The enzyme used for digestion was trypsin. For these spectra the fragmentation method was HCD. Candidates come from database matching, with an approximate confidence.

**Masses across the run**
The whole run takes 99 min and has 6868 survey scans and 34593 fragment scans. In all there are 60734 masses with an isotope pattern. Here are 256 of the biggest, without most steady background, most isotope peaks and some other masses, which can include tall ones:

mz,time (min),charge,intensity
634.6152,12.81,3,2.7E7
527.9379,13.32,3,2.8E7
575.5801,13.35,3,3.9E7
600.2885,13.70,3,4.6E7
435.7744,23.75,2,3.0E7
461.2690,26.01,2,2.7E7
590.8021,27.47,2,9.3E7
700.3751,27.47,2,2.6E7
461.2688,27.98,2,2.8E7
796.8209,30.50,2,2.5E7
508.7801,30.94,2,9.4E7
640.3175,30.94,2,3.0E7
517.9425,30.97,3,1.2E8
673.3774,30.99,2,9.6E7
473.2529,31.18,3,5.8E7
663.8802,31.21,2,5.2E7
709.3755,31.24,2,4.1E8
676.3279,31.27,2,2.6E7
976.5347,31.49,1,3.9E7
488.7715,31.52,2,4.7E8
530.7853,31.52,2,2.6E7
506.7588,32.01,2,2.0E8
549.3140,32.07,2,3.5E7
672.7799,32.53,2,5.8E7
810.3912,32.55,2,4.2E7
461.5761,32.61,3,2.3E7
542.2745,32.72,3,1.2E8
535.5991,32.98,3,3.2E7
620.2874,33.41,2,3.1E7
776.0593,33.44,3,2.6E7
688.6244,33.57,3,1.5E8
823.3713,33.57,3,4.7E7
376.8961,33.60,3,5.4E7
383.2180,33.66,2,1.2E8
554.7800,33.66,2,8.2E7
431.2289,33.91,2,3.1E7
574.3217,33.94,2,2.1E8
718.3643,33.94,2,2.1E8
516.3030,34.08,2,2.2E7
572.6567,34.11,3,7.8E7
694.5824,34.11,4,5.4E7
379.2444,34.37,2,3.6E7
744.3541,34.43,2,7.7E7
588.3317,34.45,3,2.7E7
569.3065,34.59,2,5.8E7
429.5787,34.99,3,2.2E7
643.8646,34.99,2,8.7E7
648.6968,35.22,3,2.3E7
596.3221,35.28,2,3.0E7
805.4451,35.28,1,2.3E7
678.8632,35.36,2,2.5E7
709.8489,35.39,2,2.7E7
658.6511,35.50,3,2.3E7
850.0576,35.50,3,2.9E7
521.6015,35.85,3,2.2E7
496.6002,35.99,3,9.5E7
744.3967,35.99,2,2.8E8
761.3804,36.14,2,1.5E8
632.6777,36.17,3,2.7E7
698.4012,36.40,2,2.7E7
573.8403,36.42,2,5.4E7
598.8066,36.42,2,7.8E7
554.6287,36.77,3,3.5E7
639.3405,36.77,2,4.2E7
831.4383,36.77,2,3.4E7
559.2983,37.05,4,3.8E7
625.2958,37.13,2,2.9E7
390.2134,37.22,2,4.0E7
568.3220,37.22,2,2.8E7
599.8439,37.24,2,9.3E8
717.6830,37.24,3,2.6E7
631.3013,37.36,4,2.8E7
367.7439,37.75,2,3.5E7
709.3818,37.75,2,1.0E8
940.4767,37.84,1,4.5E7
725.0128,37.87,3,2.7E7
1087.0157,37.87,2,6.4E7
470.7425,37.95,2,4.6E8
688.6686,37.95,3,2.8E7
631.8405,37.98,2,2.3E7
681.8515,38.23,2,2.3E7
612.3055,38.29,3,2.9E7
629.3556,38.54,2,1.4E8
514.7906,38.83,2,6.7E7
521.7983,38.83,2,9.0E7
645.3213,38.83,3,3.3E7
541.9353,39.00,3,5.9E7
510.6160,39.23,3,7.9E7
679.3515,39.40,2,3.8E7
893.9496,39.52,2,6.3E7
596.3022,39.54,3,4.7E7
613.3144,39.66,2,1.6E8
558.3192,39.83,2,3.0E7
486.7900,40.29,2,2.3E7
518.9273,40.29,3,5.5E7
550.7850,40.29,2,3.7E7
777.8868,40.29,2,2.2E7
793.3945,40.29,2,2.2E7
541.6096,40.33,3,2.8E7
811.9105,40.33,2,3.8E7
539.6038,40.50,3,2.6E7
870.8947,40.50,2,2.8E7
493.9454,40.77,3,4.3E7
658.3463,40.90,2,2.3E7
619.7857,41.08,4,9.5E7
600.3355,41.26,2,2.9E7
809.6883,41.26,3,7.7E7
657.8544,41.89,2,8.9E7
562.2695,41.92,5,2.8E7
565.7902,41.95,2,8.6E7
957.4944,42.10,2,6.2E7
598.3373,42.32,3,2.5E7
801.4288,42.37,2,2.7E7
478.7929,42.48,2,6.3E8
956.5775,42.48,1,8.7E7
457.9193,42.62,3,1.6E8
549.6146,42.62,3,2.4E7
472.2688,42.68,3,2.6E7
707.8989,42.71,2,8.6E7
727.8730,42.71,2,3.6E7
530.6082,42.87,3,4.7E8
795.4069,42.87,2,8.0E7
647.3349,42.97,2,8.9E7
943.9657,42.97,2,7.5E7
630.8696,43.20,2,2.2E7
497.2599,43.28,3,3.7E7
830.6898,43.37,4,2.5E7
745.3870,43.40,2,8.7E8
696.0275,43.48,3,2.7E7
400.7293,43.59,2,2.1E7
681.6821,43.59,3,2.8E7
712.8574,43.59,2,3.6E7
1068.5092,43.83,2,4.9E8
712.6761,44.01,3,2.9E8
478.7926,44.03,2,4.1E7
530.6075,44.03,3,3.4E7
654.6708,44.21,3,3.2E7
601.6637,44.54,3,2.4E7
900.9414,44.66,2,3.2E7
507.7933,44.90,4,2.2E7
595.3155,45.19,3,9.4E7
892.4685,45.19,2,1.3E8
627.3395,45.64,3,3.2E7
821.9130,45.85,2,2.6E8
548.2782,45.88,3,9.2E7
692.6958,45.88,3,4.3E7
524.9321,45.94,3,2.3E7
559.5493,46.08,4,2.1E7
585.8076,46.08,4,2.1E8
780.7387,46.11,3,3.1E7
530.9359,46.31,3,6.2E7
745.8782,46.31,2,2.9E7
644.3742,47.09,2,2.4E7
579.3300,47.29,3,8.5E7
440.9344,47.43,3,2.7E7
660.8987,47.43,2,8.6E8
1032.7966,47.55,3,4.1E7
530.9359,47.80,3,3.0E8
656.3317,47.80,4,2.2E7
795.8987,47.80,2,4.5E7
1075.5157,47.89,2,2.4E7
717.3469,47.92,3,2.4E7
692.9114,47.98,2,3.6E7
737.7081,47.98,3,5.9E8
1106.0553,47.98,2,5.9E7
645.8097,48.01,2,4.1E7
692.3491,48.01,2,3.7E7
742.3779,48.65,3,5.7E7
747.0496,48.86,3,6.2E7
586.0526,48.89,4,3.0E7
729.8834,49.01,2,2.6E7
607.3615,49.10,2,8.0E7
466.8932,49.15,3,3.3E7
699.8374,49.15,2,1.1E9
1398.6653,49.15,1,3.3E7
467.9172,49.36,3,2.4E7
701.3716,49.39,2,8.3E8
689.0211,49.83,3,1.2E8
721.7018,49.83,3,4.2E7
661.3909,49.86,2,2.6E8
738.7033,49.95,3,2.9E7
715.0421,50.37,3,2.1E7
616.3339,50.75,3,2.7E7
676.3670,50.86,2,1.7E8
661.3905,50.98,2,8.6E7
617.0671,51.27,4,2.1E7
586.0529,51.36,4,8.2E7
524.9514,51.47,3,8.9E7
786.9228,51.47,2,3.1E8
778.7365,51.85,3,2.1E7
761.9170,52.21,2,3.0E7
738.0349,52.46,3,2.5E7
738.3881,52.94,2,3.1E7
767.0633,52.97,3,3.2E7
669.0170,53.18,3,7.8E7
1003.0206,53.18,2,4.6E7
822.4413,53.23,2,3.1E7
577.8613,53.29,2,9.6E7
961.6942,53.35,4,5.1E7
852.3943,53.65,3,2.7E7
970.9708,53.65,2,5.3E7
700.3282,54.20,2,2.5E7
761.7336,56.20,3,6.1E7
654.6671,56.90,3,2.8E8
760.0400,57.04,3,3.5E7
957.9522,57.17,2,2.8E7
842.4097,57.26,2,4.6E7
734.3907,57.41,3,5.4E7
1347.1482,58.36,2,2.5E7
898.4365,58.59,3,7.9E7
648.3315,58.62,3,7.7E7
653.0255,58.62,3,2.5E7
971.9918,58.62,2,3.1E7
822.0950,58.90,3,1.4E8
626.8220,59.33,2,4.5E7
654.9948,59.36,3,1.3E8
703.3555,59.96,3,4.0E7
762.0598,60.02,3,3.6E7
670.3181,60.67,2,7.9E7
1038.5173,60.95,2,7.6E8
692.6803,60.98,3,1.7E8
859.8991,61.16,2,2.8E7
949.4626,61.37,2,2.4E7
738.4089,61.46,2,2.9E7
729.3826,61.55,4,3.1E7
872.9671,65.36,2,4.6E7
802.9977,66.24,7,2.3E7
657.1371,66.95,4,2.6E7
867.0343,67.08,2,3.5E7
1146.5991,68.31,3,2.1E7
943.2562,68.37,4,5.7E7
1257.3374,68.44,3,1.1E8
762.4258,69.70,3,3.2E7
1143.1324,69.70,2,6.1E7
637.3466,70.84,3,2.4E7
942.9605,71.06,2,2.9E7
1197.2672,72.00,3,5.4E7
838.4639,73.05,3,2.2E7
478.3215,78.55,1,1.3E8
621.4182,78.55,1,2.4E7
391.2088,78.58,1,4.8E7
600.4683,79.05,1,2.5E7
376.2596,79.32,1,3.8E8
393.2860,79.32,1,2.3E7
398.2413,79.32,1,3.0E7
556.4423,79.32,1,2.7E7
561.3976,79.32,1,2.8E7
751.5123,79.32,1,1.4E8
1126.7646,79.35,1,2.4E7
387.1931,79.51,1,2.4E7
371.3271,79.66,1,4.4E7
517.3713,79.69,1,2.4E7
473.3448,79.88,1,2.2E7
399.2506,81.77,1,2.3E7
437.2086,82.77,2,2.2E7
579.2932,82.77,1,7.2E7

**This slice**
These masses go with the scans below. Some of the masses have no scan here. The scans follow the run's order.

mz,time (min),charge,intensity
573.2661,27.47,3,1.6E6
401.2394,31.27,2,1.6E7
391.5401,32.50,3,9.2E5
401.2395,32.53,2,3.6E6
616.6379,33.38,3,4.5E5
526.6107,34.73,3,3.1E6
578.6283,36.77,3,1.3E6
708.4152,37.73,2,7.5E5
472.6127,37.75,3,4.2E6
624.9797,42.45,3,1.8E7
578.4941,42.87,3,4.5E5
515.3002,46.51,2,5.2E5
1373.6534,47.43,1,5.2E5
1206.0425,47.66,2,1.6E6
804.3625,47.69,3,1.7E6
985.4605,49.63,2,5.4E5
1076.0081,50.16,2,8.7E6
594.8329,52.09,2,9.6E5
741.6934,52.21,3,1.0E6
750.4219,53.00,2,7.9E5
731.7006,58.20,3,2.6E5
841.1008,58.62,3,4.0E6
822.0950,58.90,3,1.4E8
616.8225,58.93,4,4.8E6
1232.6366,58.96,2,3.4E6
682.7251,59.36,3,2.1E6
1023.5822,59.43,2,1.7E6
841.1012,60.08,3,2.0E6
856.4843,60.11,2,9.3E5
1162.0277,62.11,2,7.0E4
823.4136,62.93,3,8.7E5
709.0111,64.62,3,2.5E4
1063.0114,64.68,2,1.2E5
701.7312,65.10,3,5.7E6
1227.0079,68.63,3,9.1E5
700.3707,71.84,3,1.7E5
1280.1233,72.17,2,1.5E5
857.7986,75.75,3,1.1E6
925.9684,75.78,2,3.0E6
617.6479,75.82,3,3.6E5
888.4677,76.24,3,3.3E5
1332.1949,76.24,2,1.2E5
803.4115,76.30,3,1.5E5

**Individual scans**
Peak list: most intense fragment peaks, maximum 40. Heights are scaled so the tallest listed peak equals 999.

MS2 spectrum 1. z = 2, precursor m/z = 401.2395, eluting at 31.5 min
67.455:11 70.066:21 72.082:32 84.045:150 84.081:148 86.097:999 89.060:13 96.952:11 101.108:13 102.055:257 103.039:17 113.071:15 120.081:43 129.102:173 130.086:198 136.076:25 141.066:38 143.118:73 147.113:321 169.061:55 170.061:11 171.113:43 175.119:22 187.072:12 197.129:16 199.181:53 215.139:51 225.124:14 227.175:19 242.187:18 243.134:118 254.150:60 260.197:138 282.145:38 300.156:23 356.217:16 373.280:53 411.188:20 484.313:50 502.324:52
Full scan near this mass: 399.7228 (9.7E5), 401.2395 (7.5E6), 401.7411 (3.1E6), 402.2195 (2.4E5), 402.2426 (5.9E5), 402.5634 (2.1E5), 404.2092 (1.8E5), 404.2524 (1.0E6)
Matches: {"EGLELLK": "80%"}
Assigned peaks: y1 (147.113); y2 (260.197); y3 (373.280); y4 (502.324); b2 (187.072); b3 (300.156); y1-18 (129.102); y1-17 (130.086); y2-18 (242.187); y4-18 (484.313); b2-18 (169.061); b3-18 (282.145); b4-18 (411.188); a1 (102.055); int(GL-28) (143.118); int(GL) (171.113); int(LL-28) (199.181); int(LE-28) (215.139); int(LE-18) (225.124); int(LL) (227.175); int(LE) (243.134); int(LEL) (356.217); imm. E-18 (84.045); imm. K-17 (84.081); imm. L/I (86.097); imm. K (101.108)

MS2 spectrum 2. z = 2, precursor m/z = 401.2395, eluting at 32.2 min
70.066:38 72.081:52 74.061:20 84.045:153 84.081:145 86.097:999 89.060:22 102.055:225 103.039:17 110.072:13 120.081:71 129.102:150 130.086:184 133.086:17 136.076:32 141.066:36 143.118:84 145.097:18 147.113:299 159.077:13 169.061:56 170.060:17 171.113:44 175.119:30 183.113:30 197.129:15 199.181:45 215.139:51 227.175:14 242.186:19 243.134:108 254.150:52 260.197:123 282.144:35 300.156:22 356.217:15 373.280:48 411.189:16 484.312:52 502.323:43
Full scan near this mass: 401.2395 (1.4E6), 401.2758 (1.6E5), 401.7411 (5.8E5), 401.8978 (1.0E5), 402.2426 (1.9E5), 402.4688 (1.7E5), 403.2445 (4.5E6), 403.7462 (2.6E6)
Matches: {"EGLELLK": "70%"}
Assigned peaks: y1 (147.113); y2 (260.197); y3 (373.280); y4 (502.323); b3 (300.156); y1-18 (129.102); y1-17 (130.086); y2-18 (242.186); y4-18 (484.312); b2-18 (169.061); b3-18 (282.144); b4-18 (411.189); a1 (102.055); a2 (159.077); int(GL-28) (143.118); int(GL) (171.113); int(LL-28) (199.181); int(LE-28) (215.139); int(LL) (227.175); int(LE) (243.134); int(LEL) (356.217); imm. E-18 (84.045); imm. K-17 (84.081); imm. L/I (86.097)

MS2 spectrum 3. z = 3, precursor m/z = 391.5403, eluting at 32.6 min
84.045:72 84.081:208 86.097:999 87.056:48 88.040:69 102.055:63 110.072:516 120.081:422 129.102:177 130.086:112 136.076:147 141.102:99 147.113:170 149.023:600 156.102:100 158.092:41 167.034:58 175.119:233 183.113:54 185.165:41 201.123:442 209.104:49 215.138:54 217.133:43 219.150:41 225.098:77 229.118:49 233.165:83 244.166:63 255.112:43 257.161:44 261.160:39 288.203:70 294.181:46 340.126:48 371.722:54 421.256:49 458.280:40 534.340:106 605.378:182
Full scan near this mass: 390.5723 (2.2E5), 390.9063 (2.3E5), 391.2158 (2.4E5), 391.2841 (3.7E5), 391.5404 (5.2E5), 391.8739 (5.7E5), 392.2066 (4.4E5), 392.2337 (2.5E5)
Matches: {"DIDSHALFVR": "99%"}
Assigned peaks: y1 (175.119); y3 (421.256); y4 (534.340); y5 (605.378); y6(2+) (371.722); b2 (229.118); y1-17 (158.092); y2-17 (257.161); a1 (88.040); a2 (201.123); int(HA) (209.104); int(SH) (225.098); int(LF-28) (233.165); int(LF) (261.160); int(DSH) (340.126); imm. L/I (86.097); imm. H (110.072); imm. F (120.081)

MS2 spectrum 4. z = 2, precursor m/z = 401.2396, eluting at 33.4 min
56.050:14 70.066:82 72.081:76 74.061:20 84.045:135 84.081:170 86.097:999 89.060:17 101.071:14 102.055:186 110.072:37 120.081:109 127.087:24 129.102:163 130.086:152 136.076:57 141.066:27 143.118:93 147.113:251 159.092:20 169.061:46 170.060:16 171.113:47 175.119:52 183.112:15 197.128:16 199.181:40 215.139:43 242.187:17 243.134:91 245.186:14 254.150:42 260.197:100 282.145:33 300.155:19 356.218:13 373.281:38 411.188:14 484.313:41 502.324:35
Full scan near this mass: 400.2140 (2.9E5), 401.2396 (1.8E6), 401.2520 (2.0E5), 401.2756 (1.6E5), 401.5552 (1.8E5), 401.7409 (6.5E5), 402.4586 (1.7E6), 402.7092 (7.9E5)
Matches: {"EGLELLK": "65%"}
Assigned peaks: y1 (147.113); y2 (260.197); y3 (373.281); y4 (502.324); b3 (300.155); y1-18 (129.102); y1-17 (130.086); y2-18 (242.187); y4-18 (484.313); b2-18 (169.061); b3-18 (282.145); b4-18 (411.188); a1 (102.055); int(GL-28) (143.118); int(GL) (171.113); int(LE-28) (215.139); int(LE) (243.134); int(LEL) (356.218); imm. E-18 (84.045); imm. K-17 (84.081); imm. L/I (86.097)

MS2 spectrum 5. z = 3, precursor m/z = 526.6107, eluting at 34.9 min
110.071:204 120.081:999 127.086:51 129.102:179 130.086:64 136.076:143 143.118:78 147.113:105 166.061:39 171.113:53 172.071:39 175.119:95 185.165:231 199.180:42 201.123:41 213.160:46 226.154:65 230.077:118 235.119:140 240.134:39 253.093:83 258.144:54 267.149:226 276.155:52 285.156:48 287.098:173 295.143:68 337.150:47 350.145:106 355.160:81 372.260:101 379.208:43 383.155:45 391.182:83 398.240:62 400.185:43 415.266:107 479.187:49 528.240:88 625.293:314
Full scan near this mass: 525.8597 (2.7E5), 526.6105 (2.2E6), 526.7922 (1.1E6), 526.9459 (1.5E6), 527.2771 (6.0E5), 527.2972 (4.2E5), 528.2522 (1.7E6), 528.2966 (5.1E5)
Matches: {"VLDNGLLIDPHDEK": "90%"}
Assigned peaks: y1 (147.113); y2 (276.155); y3 (391.182); y4 (528.240); y5 (625.293); b2 (213.160); y1-18 (129.102); y1-17 (130.086); y2-18 (258.144); a2 (185.165); int(NGL) (285.156); int(DNG) (287.098); int(DPH) (350.145); int(NGLL) (398.240); int(LDNG) (400.185); int(PHDE) (479.187); imm. H (110.071)

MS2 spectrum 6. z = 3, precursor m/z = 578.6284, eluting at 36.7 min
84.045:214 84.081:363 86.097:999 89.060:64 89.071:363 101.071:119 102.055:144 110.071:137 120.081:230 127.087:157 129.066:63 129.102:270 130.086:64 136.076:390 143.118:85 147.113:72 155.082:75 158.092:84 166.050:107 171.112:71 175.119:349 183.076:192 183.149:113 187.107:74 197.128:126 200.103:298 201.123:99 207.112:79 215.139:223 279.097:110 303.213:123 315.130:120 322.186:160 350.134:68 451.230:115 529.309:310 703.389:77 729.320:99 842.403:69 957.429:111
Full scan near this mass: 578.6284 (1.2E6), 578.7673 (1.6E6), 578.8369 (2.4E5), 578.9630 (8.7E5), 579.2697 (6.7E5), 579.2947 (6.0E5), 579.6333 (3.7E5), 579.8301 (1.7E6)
Matches: {"ELAQAYDVLSDPEKR": "60%"}
Assigned peaks: y1 (175.119); y2 (303.213); y4 (529.309); y1-17 (158.092); a1 (102.055); a2 (215.139); int(AYD) (350.134); imm. E-18 (84.045); imm. K-17 (84.081); imm. L/I (86.097); imm. Q (101.071); imm. Y (136.076)
Looks chimeric with: AQDIYDEFR [z=2] - b2 (200.103); b3 (315.130); y2 (322.186); y3 (451.230); y5 (729.320); y6 (842.403); y7 (957.429)

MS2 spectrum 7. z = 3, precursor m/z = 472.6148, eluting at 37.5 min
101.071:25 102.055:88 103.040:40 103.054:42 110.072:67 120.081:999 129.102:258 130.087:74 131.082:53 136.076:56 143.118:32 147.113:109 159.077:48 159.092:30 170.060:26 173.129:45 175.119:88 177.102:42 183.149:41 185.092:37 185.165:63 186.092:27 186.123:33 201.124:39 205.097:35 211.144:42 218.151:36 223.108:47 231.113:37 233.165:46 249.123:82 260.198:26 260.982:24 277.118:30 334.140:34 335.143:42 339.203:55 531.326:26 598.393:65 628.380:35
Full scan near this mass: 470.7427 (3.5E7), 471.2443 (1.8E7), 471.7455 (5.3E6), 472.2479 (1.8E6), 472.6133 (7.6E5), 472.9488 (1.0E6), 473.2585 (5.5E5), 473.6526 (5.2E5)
Matches: {"TGFLVDGKPIQLK": "90%"}
Assigned peaks: y1 (147.113); y2 (260.198); y5 (598.393); b2 (159.077); y1-18 (129.102); y1-17 (130.087); a2 (131.082); int(GF-28) (177.102); int(PI-28) (183.149); int(GK) (186.123); int(GF) (205.097); int(PI) (211.144); int(PIQ) (339.203); imm. Q (101.071); imm. F (120.081)

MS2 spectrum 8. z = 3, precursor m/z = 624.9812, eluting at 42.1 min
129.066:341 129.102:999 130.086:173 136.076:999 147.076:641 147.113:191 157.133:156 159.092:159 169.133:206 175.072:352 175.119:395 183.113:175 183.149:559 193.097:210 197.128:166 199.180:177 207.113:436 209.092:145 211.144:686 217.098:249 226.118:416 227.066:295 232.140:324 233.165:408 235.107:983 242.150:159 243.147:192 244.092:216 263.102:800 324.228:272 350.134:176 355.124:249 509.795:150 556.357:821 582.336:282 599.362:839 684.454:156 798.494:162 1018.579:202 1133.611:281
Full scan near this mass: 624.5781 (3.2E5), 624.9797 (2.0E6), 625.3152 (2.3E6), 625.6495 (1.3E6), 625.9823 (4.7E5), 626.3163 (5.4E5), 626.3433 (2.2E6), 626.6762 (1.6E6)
Matches: unknown

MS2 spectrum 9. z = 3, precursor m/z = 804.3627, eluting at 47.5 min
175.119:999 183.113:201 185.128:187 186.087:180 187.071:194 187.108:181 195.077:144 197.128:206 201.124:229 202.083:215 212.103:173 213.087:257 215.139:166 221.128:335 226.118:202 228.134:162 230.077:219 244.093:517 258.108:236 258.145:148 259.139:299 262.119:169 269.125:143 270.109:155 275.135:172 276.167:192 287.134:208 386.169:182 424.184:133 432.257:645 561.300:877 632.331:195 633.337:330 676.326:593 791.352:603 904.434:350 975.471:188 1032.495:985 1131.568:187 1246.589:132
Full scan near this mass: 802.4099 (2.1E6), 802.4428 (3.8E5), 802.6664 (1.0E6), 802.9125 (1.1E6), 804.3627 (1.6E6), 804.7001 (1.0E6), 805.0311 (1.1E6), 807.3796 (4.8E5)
Matches: {"AADQMTGQTFNDVGALDDEGVTR": "99%"}
Assigned peaks: y1 (175.119); y2 (276.167); y4 (432.257); y5 (561.300); y6 (676.326); y7 (791.352); y8 (904.434); y9 (975.471); y10 (1032.495); y11 (1131.568); y12 (1246.589); b3 (258.108); b4 (386.169); y2-17 (259.139); int(VT-18) (183.113); int(AL) (185.128); int(GQ) (186.087); int(AD) (187.071); int(VT) (201.124); int(ND-28) (202.083); int(VGA) (228.134); int(ND) (230.077); int(DQ) (244.093); int(GVT) (258.145); int(FN) (262.119); int(TGQ-18) (269.125); int(TGQ) (287.134)

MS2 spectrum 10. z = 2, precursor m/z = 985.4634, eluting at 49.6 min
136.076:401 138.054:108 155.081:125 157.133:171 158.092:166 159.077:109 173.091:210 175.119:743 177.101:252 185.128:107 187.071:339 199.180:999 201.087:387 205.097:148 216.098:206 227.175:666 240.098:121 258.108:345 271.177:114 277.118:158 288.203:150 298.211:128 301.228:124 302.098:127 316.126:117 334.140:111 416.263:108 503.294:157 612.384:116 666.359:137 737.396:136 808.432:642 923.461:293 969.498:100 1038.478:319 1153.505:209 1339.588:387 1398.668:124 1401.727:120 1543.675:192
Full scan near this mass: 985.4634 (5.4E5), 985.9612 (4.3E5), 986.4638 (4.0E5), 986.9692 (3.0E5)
Matches: {"LIAEGFGEDDDAAYSQLR": "99%"}
Assigned peaks: y1 (175.119); y2 (288.203); y3 (416.263); y4 (503.294); y5 (666.359); y6 (737.396); y7 (808.432); y8 (923.461); y9 (1038.478); y10 (1153.505); y12 (1339.588); y14 (1543.675); b2 (227.175); b3 (298.211); y1-17 (158.092); y2-17 (271.177); a2 (199.180); int(IA-28) (157.133); int(EG-28) (159.077); int(AE-28) (173.091); int(GF-28) (177.101); int(IA) (185.128); int(EG) (187.071); int(AE) (201.087); int(GF) (205.097); int(SQ) (216.098); int(AEG-18) (240.098); int(AEG) (258.108); int(GED) (302.098); int(EGF) (334.140); imm. Y (136.076)

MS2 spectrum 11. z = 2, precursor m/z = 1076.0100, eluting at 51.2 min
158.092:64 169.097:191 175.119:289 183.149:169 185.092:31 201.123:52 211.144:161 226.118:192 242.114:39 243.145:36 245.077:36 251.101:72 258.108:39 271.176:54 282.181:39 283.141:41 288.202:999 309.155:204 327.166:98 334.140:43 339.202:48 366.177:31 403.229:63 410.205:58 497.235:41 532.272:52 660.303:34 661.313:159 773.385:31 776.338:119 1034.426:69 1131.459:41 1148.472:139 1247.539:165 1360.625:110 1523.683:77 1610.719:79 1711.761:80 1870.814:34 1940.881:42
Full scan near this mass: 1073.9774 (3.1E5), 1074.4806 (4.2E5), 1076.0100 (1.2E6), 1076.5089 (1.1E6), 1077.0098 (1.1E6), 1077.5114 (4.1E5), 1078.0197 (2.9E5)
Matches: {"LPAGSIAYFANRDDNEEP(+15.99)R": "35%"}
Assigned peaks: y1 (175.119); y17 (1940.881); b2 (211.144); b3 (282.181); b4 (339.202); y1-17 (158.092); a2 (183.149)

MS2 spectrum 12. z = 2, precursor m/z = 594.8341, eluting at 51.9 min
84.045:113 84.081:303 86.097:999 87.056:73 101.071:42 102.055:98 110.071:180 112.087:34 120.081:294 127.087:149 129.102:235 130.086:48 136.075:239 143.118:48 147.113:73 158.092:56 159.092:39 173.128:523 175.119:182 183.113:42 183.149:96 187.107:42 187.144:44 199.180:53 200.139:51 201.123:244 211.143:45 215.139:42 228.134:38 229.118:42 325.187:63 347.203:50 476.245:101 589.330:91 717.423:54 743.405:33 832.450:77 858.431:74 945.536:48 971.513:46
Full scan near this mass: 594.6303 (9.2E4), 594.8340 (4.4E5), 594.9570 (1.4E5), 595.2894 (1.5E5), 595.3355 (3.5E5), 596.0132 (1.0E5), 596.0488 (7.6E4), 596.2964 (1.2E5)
Matches: no confident match

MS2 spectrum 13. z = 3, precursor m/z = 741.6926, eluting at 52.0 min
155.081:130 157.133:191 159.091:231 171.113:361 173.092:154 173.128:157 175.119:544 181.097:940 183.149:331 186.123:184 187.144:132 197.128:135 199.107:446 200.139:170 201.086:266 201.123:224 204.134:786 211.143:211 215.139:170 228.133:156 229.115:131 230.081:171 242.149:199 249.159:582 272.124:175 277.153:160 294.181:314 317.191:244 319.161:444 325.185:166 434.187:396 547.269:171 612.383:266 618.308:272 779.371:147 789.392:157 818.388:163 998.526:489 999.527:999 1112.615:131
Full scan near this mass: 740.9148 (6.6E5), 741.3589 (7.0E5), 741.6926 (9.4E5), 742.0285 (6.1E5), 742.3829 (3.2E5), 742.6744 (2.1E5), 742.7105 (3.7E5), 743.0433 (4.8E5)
Matches: {"LYM(+15.99)EARPLEDGLAEAIDDGK with an M+1 precursor": "85%"}
Assigned peaks: y2 (204.134); y3 (319.161); y4 (434.187); y5 (547.269); y6 (618.308); y8 (818.388); b2 (277.153); y2-18 (186.123); a2 (249.159); int(GLA) (242.149); int(AEA) (272.124)

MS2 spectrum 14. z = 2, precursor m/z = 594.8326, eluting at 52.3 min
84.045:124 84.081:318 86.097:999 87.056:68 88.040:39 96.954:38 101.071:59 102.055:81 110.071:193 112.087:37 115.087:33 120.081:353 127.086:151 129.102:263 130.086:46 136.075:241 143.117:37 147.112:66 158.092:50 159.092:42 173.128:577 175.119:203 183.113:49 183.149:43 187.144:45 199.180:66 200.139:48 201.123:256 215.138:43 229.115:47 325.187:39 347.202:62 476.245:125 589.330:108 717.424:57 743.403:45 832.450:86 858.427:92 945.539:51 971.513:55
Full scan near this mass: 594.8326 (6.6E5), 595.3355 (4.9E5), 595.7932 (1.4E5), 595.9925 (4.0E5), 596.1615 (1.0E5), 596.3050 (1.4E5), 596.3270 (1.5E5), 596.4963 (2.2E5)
Matches: no confident match

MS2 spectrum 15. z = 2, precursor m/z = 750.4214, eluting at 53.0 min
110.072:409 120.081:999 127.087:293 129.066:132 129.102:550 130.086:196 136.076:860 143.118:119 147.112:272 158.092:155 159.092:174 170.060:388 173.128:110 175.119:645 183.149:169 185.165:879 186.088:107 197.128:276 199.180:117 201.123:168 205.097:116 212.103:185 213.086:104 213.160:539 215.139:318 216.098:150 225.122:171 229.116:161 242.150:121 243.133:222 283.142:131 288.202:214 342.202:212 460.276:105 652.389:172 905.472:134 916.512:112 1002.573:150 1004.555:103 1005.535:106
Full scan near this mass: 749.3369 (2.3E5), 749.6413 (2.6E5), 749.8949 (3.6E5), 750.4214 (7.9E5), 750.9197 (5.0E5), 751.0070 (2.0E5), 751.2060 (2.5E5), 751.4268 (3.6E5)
Matches: {"IVELESQLQEALK": "90%"}
Assigned peaks: y1 (147.112); y4 (460.276); y8 (916.512); b2 (213.160); b3 (342.202); y1-18 (129.102); y1-17 (130.086); a2 (185.165)

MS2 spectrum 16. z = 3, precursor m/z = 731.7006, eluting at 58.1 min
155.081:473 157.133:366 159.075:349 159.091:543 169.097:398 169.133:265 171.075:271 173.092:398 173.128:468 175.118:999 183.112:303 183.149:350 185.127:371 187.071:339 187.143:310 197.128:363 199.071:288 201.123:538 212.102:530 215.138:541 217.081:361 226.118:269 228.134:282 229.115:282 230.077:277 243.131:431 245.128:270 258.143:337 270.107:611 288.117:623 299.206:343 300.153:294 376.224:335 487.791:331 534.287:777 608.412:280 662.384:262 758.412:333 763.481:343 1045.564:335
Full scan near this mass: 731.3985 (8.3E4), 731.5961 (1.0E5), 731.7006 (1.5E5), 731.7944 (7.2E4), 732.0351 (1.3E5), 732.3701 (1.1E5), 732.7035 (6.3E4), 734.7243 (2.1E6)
Matches: not identified

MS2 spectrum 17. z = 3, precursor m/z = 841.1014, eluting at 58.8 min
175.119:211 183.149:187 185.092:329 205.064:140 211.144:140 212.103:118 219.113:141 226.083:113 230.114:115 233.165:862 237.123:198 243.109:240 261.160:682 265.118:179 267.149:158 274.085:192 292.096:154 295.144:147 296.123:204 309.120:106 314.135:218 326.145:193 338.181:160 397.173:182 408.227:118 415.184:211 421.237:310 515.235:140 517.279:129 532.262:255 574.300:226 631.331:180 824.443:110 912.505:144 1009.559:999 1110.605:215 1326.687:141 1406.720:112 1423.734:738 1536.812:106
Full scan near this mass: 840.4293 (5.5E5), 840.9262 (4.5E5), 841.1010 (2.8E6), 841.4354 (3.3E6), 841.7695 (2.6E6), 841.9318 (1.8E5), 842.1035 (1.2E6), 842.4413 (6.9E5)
Matches: {"IFFANQTYLPSETPAPLVH(+57.02)YR": "90%"}
Assigned peaks: y1 (175.119); y2 (338.181); y3 (532.262); y4 (631.331); y6(2+) (421.237); y7 (912.505); y8 (1009.559); y9 (1110.605); y11 (1326.687); y12 (1423.734); y13 (1536.812); b2 (261.160); b3 (408.227); y3-17 (515.235); y6-17 (824.443); a2 (233.165); int(LP-28) (183.149); int(PS) (185.092); int(LP) (211.144); int(QT-18) (212.103); int(FA) (219.113); int(QT) (230.114); int(TY-28) (237.123); int(NQ) (243.109); int(TY) (265.118); int(FF-28) (267.149); int(FF) (295.144); int(PSE-18) (296.123); int(PSE) (314.135); int(PSET) (415.184)

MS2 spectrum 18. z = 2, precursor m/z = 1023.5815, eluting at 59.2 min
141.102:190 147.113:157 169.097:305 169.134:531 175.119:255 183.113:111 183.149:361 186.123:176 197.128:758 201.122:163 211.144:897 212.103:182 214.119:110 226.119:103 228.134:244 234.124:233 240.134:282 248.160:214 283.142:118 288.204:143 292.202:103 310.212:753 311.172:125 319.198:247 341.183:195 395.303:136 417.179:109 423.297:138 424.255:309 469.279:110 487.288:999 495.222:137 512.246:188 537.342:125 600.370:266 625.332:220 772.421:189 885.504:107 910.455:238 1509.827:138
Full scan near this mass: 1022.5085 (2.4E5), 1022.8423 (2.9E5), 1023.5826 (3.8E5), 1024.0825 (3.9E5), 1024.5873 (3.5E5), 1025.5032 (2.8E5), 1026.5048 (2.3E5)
Matches: {"IPVINPATQNIIGDIPAATK": "99%"}
Assigned peaks: y1 (147.113); y2 (248.160); y3 (319.198); y5 (487.288); y6 (600.370); y8 (772.421); y9 (885.504); y15 (1509.827); b2 (211.144); b3 (310.212); b4 (423.297); b5 (537.342); y5-18 (469.279); b3-18 (292.202); a2 (183.149); a4 (395.303); int(PA-28) (141.102); int(PA) (169.097); int(PV-28) (169.134); int(PV) (197.128); int(NP) (212.103); int(IN) (228.134); int(PAA) (240.134); int(NPA) (283.142); int(PAAT) (341.183); int(PVIN) (424.255); int(PATQN) (512.246); int(PATQNI) (625.332)

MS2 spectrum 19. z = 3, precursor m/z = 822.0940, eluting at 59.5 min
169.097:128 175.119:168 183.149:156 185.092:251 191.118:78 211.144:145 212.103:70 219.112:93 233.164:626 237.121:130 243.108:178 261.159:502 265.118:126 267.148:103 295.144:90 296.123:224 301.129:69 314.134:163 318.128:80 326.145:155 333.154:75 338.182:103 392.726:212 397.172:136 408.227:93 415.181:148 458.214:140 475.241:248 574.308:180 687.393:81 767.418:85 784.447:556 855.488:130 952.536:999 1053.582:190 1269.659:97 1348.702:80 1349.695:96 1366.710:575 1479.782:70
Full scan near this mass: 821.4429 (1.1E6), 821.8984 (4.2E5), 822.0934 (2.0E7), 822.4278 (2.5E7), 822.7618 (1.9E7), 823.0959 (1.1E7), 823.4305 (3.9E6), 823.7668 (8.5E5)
Against scan 17, this peptide measures about 57.02 Da lighter. Shared peaks include that scan's b2, b3, y1 and y2. Shifted by that mass, divided by the ion's charge: scan 17's y3 to 475.241, y4 to 574.308, y6(2+) to 392.726, y7 to 855.488, y8 to 952.536.
Matches: {"IFFANQTYLPSETPAPLVHYR": "99%"}
Assigned peaks: y1 (175.119); y2 (338.182); y3 (475.241); y4 (574.308); y5 (687.393); y6 (784.447); y6(2+) (392.726); y7 (855.488); y8 (952.536); y9 (1053.582); y11 (1269.659); y12 (1366.710); y13 (1479.782); b2 (261.159); b3 (408.227); y3-17 (458.214); y6-17 (767.418); y12-18 (1348.702); y12-17 (1349.695); a2 (233.164); int(PA) (169.097); int(LP-28) (183.149); int(PS) (185.092); int(FA-28) (191.118); int(LP) (211.144); int(FA) (219.112); int(TY-28) (237.121); int(NQ) (243.108); int(TY) (265.118); int(FF-28) (267.148); int(FF) (295.144); int(PSE-18) (296.123); int(HY) (301.129); int(PSE) (314.134); int(SET) (318.128); int(FAN) (333.154); int(PSET) (415.181)

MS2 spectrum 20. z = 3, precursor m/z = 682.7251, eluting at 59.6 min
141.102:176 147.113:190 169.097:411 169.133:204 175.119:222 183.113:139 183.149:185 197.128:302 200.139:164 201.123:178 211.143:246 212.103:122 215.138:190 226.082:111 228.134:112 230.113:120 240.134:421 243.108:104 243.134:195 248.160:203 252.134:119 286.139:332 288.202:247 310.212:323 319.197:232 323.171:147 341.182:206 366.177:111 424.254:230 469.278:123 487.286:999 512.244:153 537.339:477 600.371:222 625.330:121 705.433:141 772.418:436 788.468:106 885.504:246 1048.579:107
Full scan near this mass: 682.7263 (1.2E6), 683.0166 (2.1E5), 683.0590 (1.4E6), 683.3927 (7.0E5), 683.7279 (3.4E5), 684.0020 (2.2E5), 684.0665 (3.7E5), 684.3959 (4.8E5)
The same neutral mass as scan 18, at another charge and at about the same time. The peaks in common include that scan's b5, y1, y2, y3, y5, y6, y8 and y9.
Matches: {"IPVINPATQNIIGDIPAATK": "99%"}
Assigned peaks: y1 (147.113); y2 (248.160); y3 (319.197); y5 (487.286); y6 (600.371); y8 (772.418); y9 (885.504); b2 (211.143); b3 (310.212); b5 (537.339); b7 (705.433); b10 (1048.579); y5-18 (469.278); b8-18 (788.468); a2 (183.149); int(PA-28) (141.102); int(PA) (169.097); int(PV-28) (169.133); int(PV) (197.128); int(IN-28) (200.139); int(NP) (212.103); int(IN) (228.134); int(TQ) (230.113); int(PAA) (240.134); int(QN) (243.108); int(IGD) (286.139); int(PAAT) (341.182); int(PVIN) (424.254); int(PATQN) (512.244); int(PATQNI) (625.330)

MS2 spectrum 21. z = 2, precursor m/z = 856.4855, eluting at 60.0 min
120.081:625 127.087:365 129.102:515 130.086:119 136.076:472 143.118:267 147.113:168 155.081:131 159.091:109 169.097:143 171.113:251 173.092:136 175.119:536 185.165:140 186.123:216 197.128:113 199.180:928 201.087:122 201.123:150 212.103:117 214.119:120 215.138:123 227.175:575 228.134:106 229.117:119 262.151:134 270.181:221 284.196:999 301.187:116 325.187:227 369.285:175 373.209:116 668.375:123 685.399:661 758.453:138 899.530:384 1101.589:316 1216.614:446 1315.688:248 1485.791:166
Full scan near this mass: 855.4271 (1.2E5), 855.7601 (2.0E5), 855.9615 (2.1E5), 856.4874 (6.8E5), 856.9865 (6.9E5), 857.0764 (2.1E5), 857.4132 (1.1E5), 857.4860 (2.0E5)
Matches: {"LIGLVDSDTLPLNVSR": "70%", "LLGLVDSDTLPLNVSR": "30%"}
Assigned peaks (top candidate): y1 (175.119); y2 (262.151); y6 (685.399); y8 (899.530); y10 (1101.589); y11 (1216.614); y12 (1315.688); y14 (1485.791); b2 (227.175); b3 (284.196); y6-17 (668.375); a2 (199.180); int(IG-28) (143.118); int(IG) (171.113); int(NV-28) (186.123); int(TL-18) (197.128); int(NV) (214.119); int(TL) (215.138); int(LN) (228.134); int(GLV) (270.181); int(PLN) (325.187)

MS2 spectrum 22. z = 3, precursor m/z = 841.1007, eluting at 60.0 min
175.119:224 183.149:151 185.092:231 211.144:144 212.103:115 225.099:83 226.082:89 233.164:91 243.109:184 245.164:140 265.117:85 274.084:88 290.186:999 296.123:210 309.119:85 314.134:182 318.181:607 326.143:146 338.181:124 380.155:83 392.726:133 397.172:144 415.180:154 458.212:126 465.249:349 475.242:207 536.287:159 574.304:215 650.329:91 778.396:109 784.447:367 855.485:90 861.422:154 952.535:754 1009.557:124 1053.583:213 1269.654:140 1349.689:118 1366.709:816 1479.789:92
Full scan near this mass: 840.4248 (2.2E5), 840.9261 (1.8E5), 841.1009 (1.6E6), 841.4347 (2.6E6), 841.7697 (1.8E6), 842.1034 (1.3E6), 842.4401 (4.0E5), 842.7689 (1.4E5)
Compared with scan 19, the neutral mass is about 57.02 Da heavier. Shared peaks include that scan's y6, y6(2+), y7, y8, y9, y11, y12 and y13. Moved by the same mass: scan 19's b2 to 318.181, b3 to 465.249.
Matches: {"(+57.02)-IFFANQTYLPSETPAPLVHYR": "75%"}
Assigned peaks: y1 (175.119); y2 (338.181); y3 (475.242); y4 (574.304); y6 (784.447); y6(2+) (392.726); y7 (855.485); y8 (952.535); y9 (1053.583); y11 (1269.654); y12 (1366.709); y13 (1479.789); b2 (318.181); b3 (465.249); b4 (536.287); b5 (650.329); y3-17 (458.212); y12-17 (1349.689); b7-18 (861.422); a2 (290.186); int(LP-28) (183.149); int(PS) (185.092); int(LP) (211.144); int(NQ) (243.109); int(TY) (265.117); int(PSE-18) (296.123); int(PSE) (314.134); int(PSET) (415.180)

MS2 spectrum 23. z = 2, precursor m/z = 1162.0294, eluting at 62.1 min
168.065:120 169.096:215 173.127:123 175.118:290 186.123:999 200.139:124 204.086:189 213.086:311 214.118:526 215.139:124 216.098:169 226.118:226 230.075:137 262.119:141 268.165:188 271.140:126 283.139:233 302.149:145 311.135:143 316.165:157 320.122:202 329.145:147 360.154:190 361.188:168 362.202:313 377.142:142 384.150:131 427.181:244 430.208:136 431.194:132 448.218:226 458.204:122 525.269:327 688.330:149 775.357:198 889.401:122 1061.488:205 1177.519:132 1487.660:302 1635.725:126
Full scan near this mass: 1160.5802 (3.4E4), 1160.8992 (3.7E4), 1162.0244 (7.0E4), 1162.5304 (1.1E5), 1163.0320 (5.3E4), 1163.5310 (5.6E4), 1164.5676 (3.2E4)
Matches: {"NVFGDGVFPDVDATNSYYGGTK": "90%"}
Assigned peaks: y4 (362.202); y5 (525.269); y6 (688.330); y7 (775.357); y8 (889.401); y10 (1061.488); y14 (1487.660); b2 (214.118); b3 (361.188); b16 (1635.725); a2 (186.123); int(PD) (213.086); int(TN) (216.098); int(GDG) (230.075); int(FGD) (320.122); int(GDGV) (329.145); int(FPD) (360.154); int(FGDG) (377.142); int(PDVD) (427.181)

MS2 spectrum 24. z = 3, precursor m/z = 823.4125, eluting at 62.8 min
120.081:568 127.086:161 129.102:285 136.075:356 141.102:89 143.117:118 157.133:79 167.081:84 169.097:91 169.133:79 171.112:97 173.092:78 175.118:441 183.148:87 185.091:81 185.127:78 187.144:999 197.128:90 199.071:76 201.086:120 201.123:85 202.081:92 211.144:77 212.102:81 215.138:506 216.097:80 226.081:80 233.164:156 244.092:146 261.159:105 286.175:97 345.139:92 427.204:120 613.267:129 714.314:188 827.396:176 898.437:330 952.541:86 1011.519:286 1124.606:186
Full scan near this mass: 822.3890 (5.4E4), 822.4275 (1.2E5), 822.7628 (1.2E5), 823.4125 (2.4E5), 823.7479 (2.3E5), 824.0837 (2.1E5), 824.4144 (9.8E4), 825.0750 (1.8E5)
Matches: {"TLAENSGLDTQDVIIALTGEHDR": "90%"}
Assigned peaks: y1 (175.118); y3 (427.204); y5 (613.267); y6 (714.314); y7 (827.396); y8 (898.437); y9 (1011.519); y10 (1124.606); b2 (215.138); b3 (286.175); b2-18 (197.128); a2 (187.144); int(GL-28) (143.117); int(LA-28) (157.133); int(GL) (171.112); int(AE-28) (173.092); int(LA) (185.127); int(AE) (201.086); int(NS) (202.081); int(EN-28) (216.097); int(EN-18) (226.081); int(EN) (244.092); int(DTQ) (345.139)

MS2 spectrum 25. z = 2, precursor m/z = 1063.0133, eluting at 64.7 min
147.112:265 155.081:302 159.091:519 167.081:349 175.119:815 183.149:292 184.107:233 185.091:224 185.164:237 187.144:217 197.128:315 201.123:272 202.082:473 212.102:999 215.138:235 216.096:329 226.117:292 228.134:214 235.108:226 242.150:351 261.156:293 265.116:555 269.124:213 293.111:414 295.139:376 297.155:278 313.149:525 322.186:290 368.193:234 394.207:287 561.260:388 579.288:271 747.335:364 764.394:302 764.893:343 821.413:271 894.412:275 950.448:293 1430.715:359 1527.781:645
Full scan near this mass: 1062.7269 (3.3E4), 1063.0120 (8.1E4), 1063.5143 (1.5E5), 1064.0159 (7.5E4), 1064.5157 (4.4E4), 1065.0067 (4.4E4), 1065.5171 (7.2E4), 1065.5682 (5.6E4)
Matches: {"EYAFSPPAQAIELEAGEFR": "90%"}
Assigned peaks: y1 (175.119); y2 (322.186); y5 (579.288); y7 (821.413); y8 (950.448); y13 (1430.715); y14 (1527.781); y14(2+) (764.394); b2 (293.111); a2 (265.116); int(PAQ) (297.155); int(PAQA) (368.193); int(PPAQ) (394.207); y14(2+) iso1 (764.893)

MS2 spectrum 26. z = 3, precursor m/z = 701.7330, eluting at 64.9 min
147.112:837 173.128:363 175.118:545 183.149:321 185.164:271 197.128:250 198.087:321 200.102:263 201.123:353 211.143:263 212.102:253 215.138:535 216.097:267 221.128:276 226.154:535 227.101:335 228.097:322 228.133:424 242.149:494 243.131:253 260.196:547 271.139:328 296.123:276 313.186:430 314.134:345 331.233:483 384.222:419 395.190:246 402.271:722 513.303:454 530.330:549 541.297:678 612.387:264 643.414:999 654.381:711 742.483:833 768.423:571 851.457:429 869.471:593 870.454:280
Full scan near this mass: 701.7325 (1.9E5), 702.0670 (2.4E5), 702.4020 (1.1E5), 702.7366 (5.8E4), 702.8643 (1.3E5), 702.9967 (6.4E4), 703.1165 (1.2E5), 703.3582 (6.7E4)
Matches: {"IGAAAAAFYHQFILRAAAIK": "80%"}
Assigned peaks: y1 (147.112); y2 (260.196); y3 (331.233); y4 (402.271); b3 (242.149); b4 (313.186); b5 (384.222); b16(2+) (851.457); int(GAA) (200.102); int(GAAA) (271.139)

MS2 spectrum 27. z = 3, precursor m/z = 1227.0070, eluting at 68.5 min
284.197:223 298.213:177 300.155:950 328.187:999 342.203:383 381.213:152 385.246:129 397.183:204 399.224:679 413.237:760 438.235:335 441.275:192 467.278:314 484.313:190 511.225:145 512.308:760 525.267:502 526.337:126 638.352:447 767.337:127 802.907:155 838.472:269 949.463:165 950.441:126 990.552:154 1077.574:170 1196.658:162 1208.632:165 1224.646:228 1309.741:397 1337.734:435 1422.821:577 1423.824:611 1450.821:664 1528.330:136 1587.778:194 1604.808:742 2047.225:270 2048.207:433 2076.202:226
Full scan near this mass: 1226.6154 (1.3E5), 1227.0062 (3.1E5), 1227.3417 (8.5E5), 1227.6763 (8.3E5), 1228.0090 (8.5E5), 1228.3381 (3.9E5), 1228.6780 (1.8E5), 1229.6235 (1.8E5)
Matches: {"VLDLAIPVNRPGQIQSFLLPGNQNQQSILSGFSK": "90%"}
Assigned peaks: y3 (381.213); y4 (438.235); y5 (525.267); y6 (638.352); y8 (838.472); y11 (1208.632); y15 (1604.808); y15(2+) (802.907); b3 (328.187); b4 (441.275); b5 (512.308); y15-17 (1587.778); a5 (484.313); int(LAI) (298.213); int(DLA) (300.155); int(LDL) (342.203); int(PGNQ) (397.183); int(LDLA) (413.237); int(PGNQN) (511.225)

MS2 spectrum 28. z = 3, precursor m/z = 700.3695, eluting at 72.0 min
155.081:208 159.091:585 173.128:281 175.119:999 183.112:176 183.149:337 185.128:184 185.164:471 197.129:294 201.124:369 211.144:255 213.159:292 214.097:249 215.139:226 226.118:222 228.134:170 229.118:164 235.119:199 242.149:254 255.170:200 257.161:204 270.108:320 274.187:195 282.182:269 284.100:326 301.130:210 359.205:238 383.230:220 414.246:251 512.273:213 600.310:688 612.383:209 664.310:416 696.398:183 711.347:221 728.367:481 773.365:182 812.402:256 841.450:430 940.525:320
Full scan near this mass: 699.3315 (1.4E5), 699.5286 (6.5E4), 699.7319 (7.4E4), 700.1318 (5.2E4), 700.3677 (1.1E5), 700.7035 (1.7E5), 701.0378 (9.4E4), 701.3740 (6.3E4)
Matches: {"WNPLATEIAVVLQGEGM(+15.99)VR": "55%"}
Assigned peaks: y1 (175.119); y2 (274.187); y6 (664.310); b2 (301.130); b7 (812.402); y2-17 (257.161); y4-64 (414.246); y6-64 (600.310); y7-64 (728.367); y8-64 (841.450); y9-64 (940.525); b2-17 (284.100); int(PLA) (282.182); int(PLAT) (383.230); int(PLATE) (512.273); imm. W (159.091)

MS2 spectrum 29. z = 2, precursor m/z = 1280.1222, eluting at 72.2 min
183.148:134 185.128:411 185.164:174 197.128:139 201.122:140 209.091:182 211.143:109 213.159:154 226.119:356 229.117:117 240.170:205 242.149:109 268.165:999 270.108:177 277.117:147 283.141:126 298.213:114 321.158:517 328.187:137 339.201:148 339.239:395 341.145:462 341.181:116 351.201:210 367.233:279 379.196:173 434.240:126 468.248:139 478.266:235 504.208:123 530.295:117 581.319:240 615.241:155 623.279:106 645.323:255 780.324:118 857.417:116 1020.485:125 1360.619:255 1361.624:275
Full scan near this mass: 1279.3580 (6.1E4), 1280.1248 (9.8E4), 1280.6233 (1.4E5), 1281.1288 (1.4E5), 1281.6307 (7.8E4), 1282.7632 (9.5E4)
Matches: {"ALEPGLVYDIQPQDYFEFLC(+71.04)K": "30%"}
Assigned peaks: y2 (321.158); y3 (434.240); y6 (857.417); y7 (1020.485); y10 (1360.619); b2 (185.128); b5 (468.248); b6 (581.319); int(PGL) (268.165); int(IQP) (339.201); int(PQD) (341.145); int(PGLV) (367.233); int(PQDY) (504.208); int(PGLVY) (530.295); int(PGLVYD) (645.323); y10 iso1 (1361.624)

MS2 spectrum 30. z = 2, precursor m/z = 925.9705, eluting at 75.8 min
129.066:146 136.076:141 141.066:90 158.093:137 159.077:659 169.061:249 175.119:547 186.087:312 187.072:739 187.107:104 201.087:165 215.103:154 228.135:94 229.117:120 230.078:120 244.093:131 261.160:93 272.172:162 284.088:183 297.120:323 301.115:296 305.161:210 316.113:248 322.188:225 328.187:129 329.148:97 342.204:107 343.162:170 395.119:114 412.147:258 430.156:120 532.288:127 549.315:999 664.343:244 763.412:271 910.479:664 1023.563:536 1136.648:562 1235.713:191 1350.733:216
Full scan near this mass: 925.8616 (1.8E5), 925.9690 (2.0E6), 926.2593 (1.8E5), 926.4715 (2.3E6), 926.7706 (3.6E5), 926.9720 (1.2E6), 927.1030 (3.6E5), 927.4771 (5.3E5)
Matches: {"DAEGQDVLLFVDNIFR": "99%"}
Assigned peaks: y1 (175.119); y2 (322.188); y4 (549.315); y5 (664.343); y6 (763.412); y7 (910.479); y8 (1023.563); y9 (1136.648); y10 (1235.713); y11 (1350.733); b2 (187.072); b3 (316.113); y1-17 (158.093); y2-17 (305.161); y4-17 (532.288); b2-18 (169.061); a2 (159.077); int(GQ) (186.087); int(DV-28) (187.107); int(AE) (201.087); int(DV) (215.103); int(NI) (228.135); int(DN) (230.078); int(QD) (244.093); int(LF) (261.160); int(GQD) (301.115); int(DVL) (328.187); int(VDN) (329.148); int(QDV) (343.162); int(EGQD) (430.156)

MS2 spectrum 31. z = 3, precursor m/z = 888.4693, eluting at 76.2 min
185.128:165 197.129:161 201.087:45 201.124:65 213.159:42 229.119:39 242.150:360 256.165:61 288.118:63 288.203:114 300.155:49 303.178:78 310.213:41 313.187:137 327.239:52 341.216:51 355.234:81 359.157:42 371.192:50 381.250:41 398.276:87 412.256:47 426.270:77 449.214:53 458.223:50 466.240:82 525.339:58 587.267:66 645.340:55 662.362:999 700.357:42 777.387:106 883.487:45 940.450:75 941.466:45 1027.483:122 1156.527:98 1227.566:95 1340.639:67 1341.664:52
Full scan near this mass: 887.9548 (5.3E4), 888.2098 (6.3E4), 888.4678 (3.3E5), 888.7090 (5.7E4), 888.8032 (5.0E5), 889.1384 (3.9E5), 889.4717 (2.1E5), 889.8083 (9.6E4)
Matches: {"GIALAVTDAALDLVLAESYDPVYGAR": "99%"}
Assigned peaks: y3 (303.178); y4 (466.240); y6 (662.362); y7 (777.387); y8 (940.450); y9 (1027.483); y10 (1156.527); y11 (1227.566); y12 (1340.639); b3 (242.150); b4 (355.234); b5 (426.270); b6 (525.339); b10 (883.487); y4-17 (449.214); y6-17 (645.340); a4 (327.239); a5 (398.276); int(IA) (185.128); int(PV) (197.129); int(AE) (201.087); int(VT) (201.124); int(LV) (213.159); int(LD) (229.119); int(ALA) (256.165); int(TDA) (288.118); int(ALD) (300.155); int(TDAA) (359.157); int(DAAL) (371.192)

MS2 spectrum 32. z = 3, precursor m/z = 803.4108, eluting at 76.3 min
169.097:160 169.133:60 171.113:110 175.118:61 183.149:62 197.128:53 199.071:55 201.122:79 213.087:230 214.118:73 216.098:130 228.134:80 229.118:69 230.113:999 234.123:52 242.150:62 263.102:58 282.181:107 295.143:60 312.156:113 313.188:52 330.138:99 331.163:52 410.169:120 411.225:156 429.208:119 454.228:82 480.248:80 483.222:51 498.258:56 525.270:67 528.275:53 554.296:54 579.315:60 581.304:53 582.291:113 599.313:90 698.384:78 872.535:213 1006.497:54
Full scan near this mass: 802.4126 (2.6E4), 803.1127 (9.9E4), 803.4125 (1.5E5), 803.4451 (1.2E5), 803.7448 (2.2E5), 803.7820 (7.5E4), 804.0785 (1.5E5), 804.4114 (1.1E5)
Matches: {"AVSQNVVPALESVFFDLNFTPN": "60%"}
Assigned peaks: y2 (230.113); y3 (331.163); b2 (171.113); b6 (599.313); b7 (698.384); y2-17 (213.087); b5-17 (483.222); b6-18 (581.304); b6-17 (582.291); int(PA) (169.097); int(VP-28) (169.133); int(VP) (197.128); int(DL-28) (201.122); int(NV) (214.118); int(SQ) (216.098); int(LN) (228.134); int(DL) (229.118); int(FD) (263.102); int(PAL) (282.181); int(FF) (295.143); int(NVV) (313.188); int(SQN) (330.138); int(FFD) (410.169); int(PALE) (411.225); int(VSQN) (429.208); int(PALES) (498.258)

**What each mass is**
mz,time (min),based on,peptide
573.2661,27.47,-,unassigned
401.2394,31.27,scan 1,EGLELLK (uncertain)
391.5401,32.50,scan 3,DIDSHALFVR
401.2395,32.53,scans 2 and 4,EGLELLK (uncertain)
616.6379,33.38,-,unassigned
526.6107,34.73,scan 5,VLDNGLLIDPHDEK
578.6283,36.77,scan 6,ELAQAYDVLSDPEKR (uncertain)
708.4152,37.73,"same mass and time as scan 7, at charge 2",TGFLVDGKPIQLK
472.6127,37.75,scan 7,TGFLVDGKPIQLK
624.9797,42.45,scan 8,unassigned
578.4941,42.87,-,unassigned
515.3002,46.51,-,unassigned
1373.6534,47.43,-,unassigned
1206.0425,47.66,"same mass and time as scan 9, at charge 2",AADQMTGQTFNDVGALDDEGVTR
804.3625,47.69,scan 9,AADQMTGQTFNDVGALDDEGVTR
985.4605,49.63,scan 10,LIAEGFGEDDDAAYSQLR
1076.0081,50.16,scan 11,LPAGSIAYFANRDDNEEP(+15.99)R (only a guess)
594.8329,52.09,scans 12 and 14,unassigned
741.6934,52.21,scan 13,LYM(+15.99)EARPLEDGLAEAIDDGK with an M+1 precursor
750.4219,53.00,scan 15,IVELESQLQEALK
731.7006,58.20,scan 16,unassigned
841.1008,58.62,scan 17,IFFANQTYLPSETPAPLVH(+57.02)YR
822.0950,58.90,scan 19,IFFANQTYLPSETPAPLVHYR
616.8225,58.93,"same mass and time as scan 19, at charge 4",IFFANQTYLPSETPAPLVHYR
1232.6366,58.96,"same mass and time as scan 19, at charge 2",IFFANQTYLPSETPAPLVHYR
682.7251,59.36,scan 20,IPVINPATQNIIGDIPAATK
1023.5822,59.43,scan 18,IPVINPATQNIIGDIPAATK
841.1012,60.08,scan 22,(+57.02)-IFFANQTYLPSETPAPLVHYR (uncertain)
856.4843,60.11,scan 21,LIGLVDSDTLPLNVSR (I or L uncertain)
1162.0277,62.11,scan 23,NVFGDGVFPDVDATNSYYGGTK
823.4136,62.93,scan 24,TLAENSGLDTQDVIIALTGEHDR
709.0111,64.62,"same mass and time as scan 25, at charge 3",EYAFSPPAQAIELEAGEFR
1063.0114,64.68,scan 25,EYAFSPPAQAIELEAGEFR
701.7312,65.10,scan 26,IGAAAAAFYHQFILRAAAIK (uncertain)
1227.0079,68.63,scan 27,VLDLAIPVNRPGQIQSFLLPGNQNQQSILSGFSK
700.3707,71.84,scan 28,WNPLATEIAVVLQGEGM(+15.99)VR (uncertain)
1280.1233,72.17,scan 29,ALEPGLVYDIQPQDYFEFLC(+71.04)K (only a guess)
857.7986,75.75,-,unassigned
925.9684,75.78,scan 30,DAEGQDVLLFVDNIFR
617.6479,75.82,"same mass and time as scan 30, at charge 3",DAEGQDVLLFVDNIFR
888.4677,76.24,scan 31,GIALAVTDAALDLVLAESYDPVYGAR
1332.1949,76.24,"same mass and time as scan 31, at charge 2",GIALAVTDAALDLVLAESYDPVYGAR
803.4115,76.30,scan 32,AVSQNVVPALESVFFDLNFTPN (uncertain)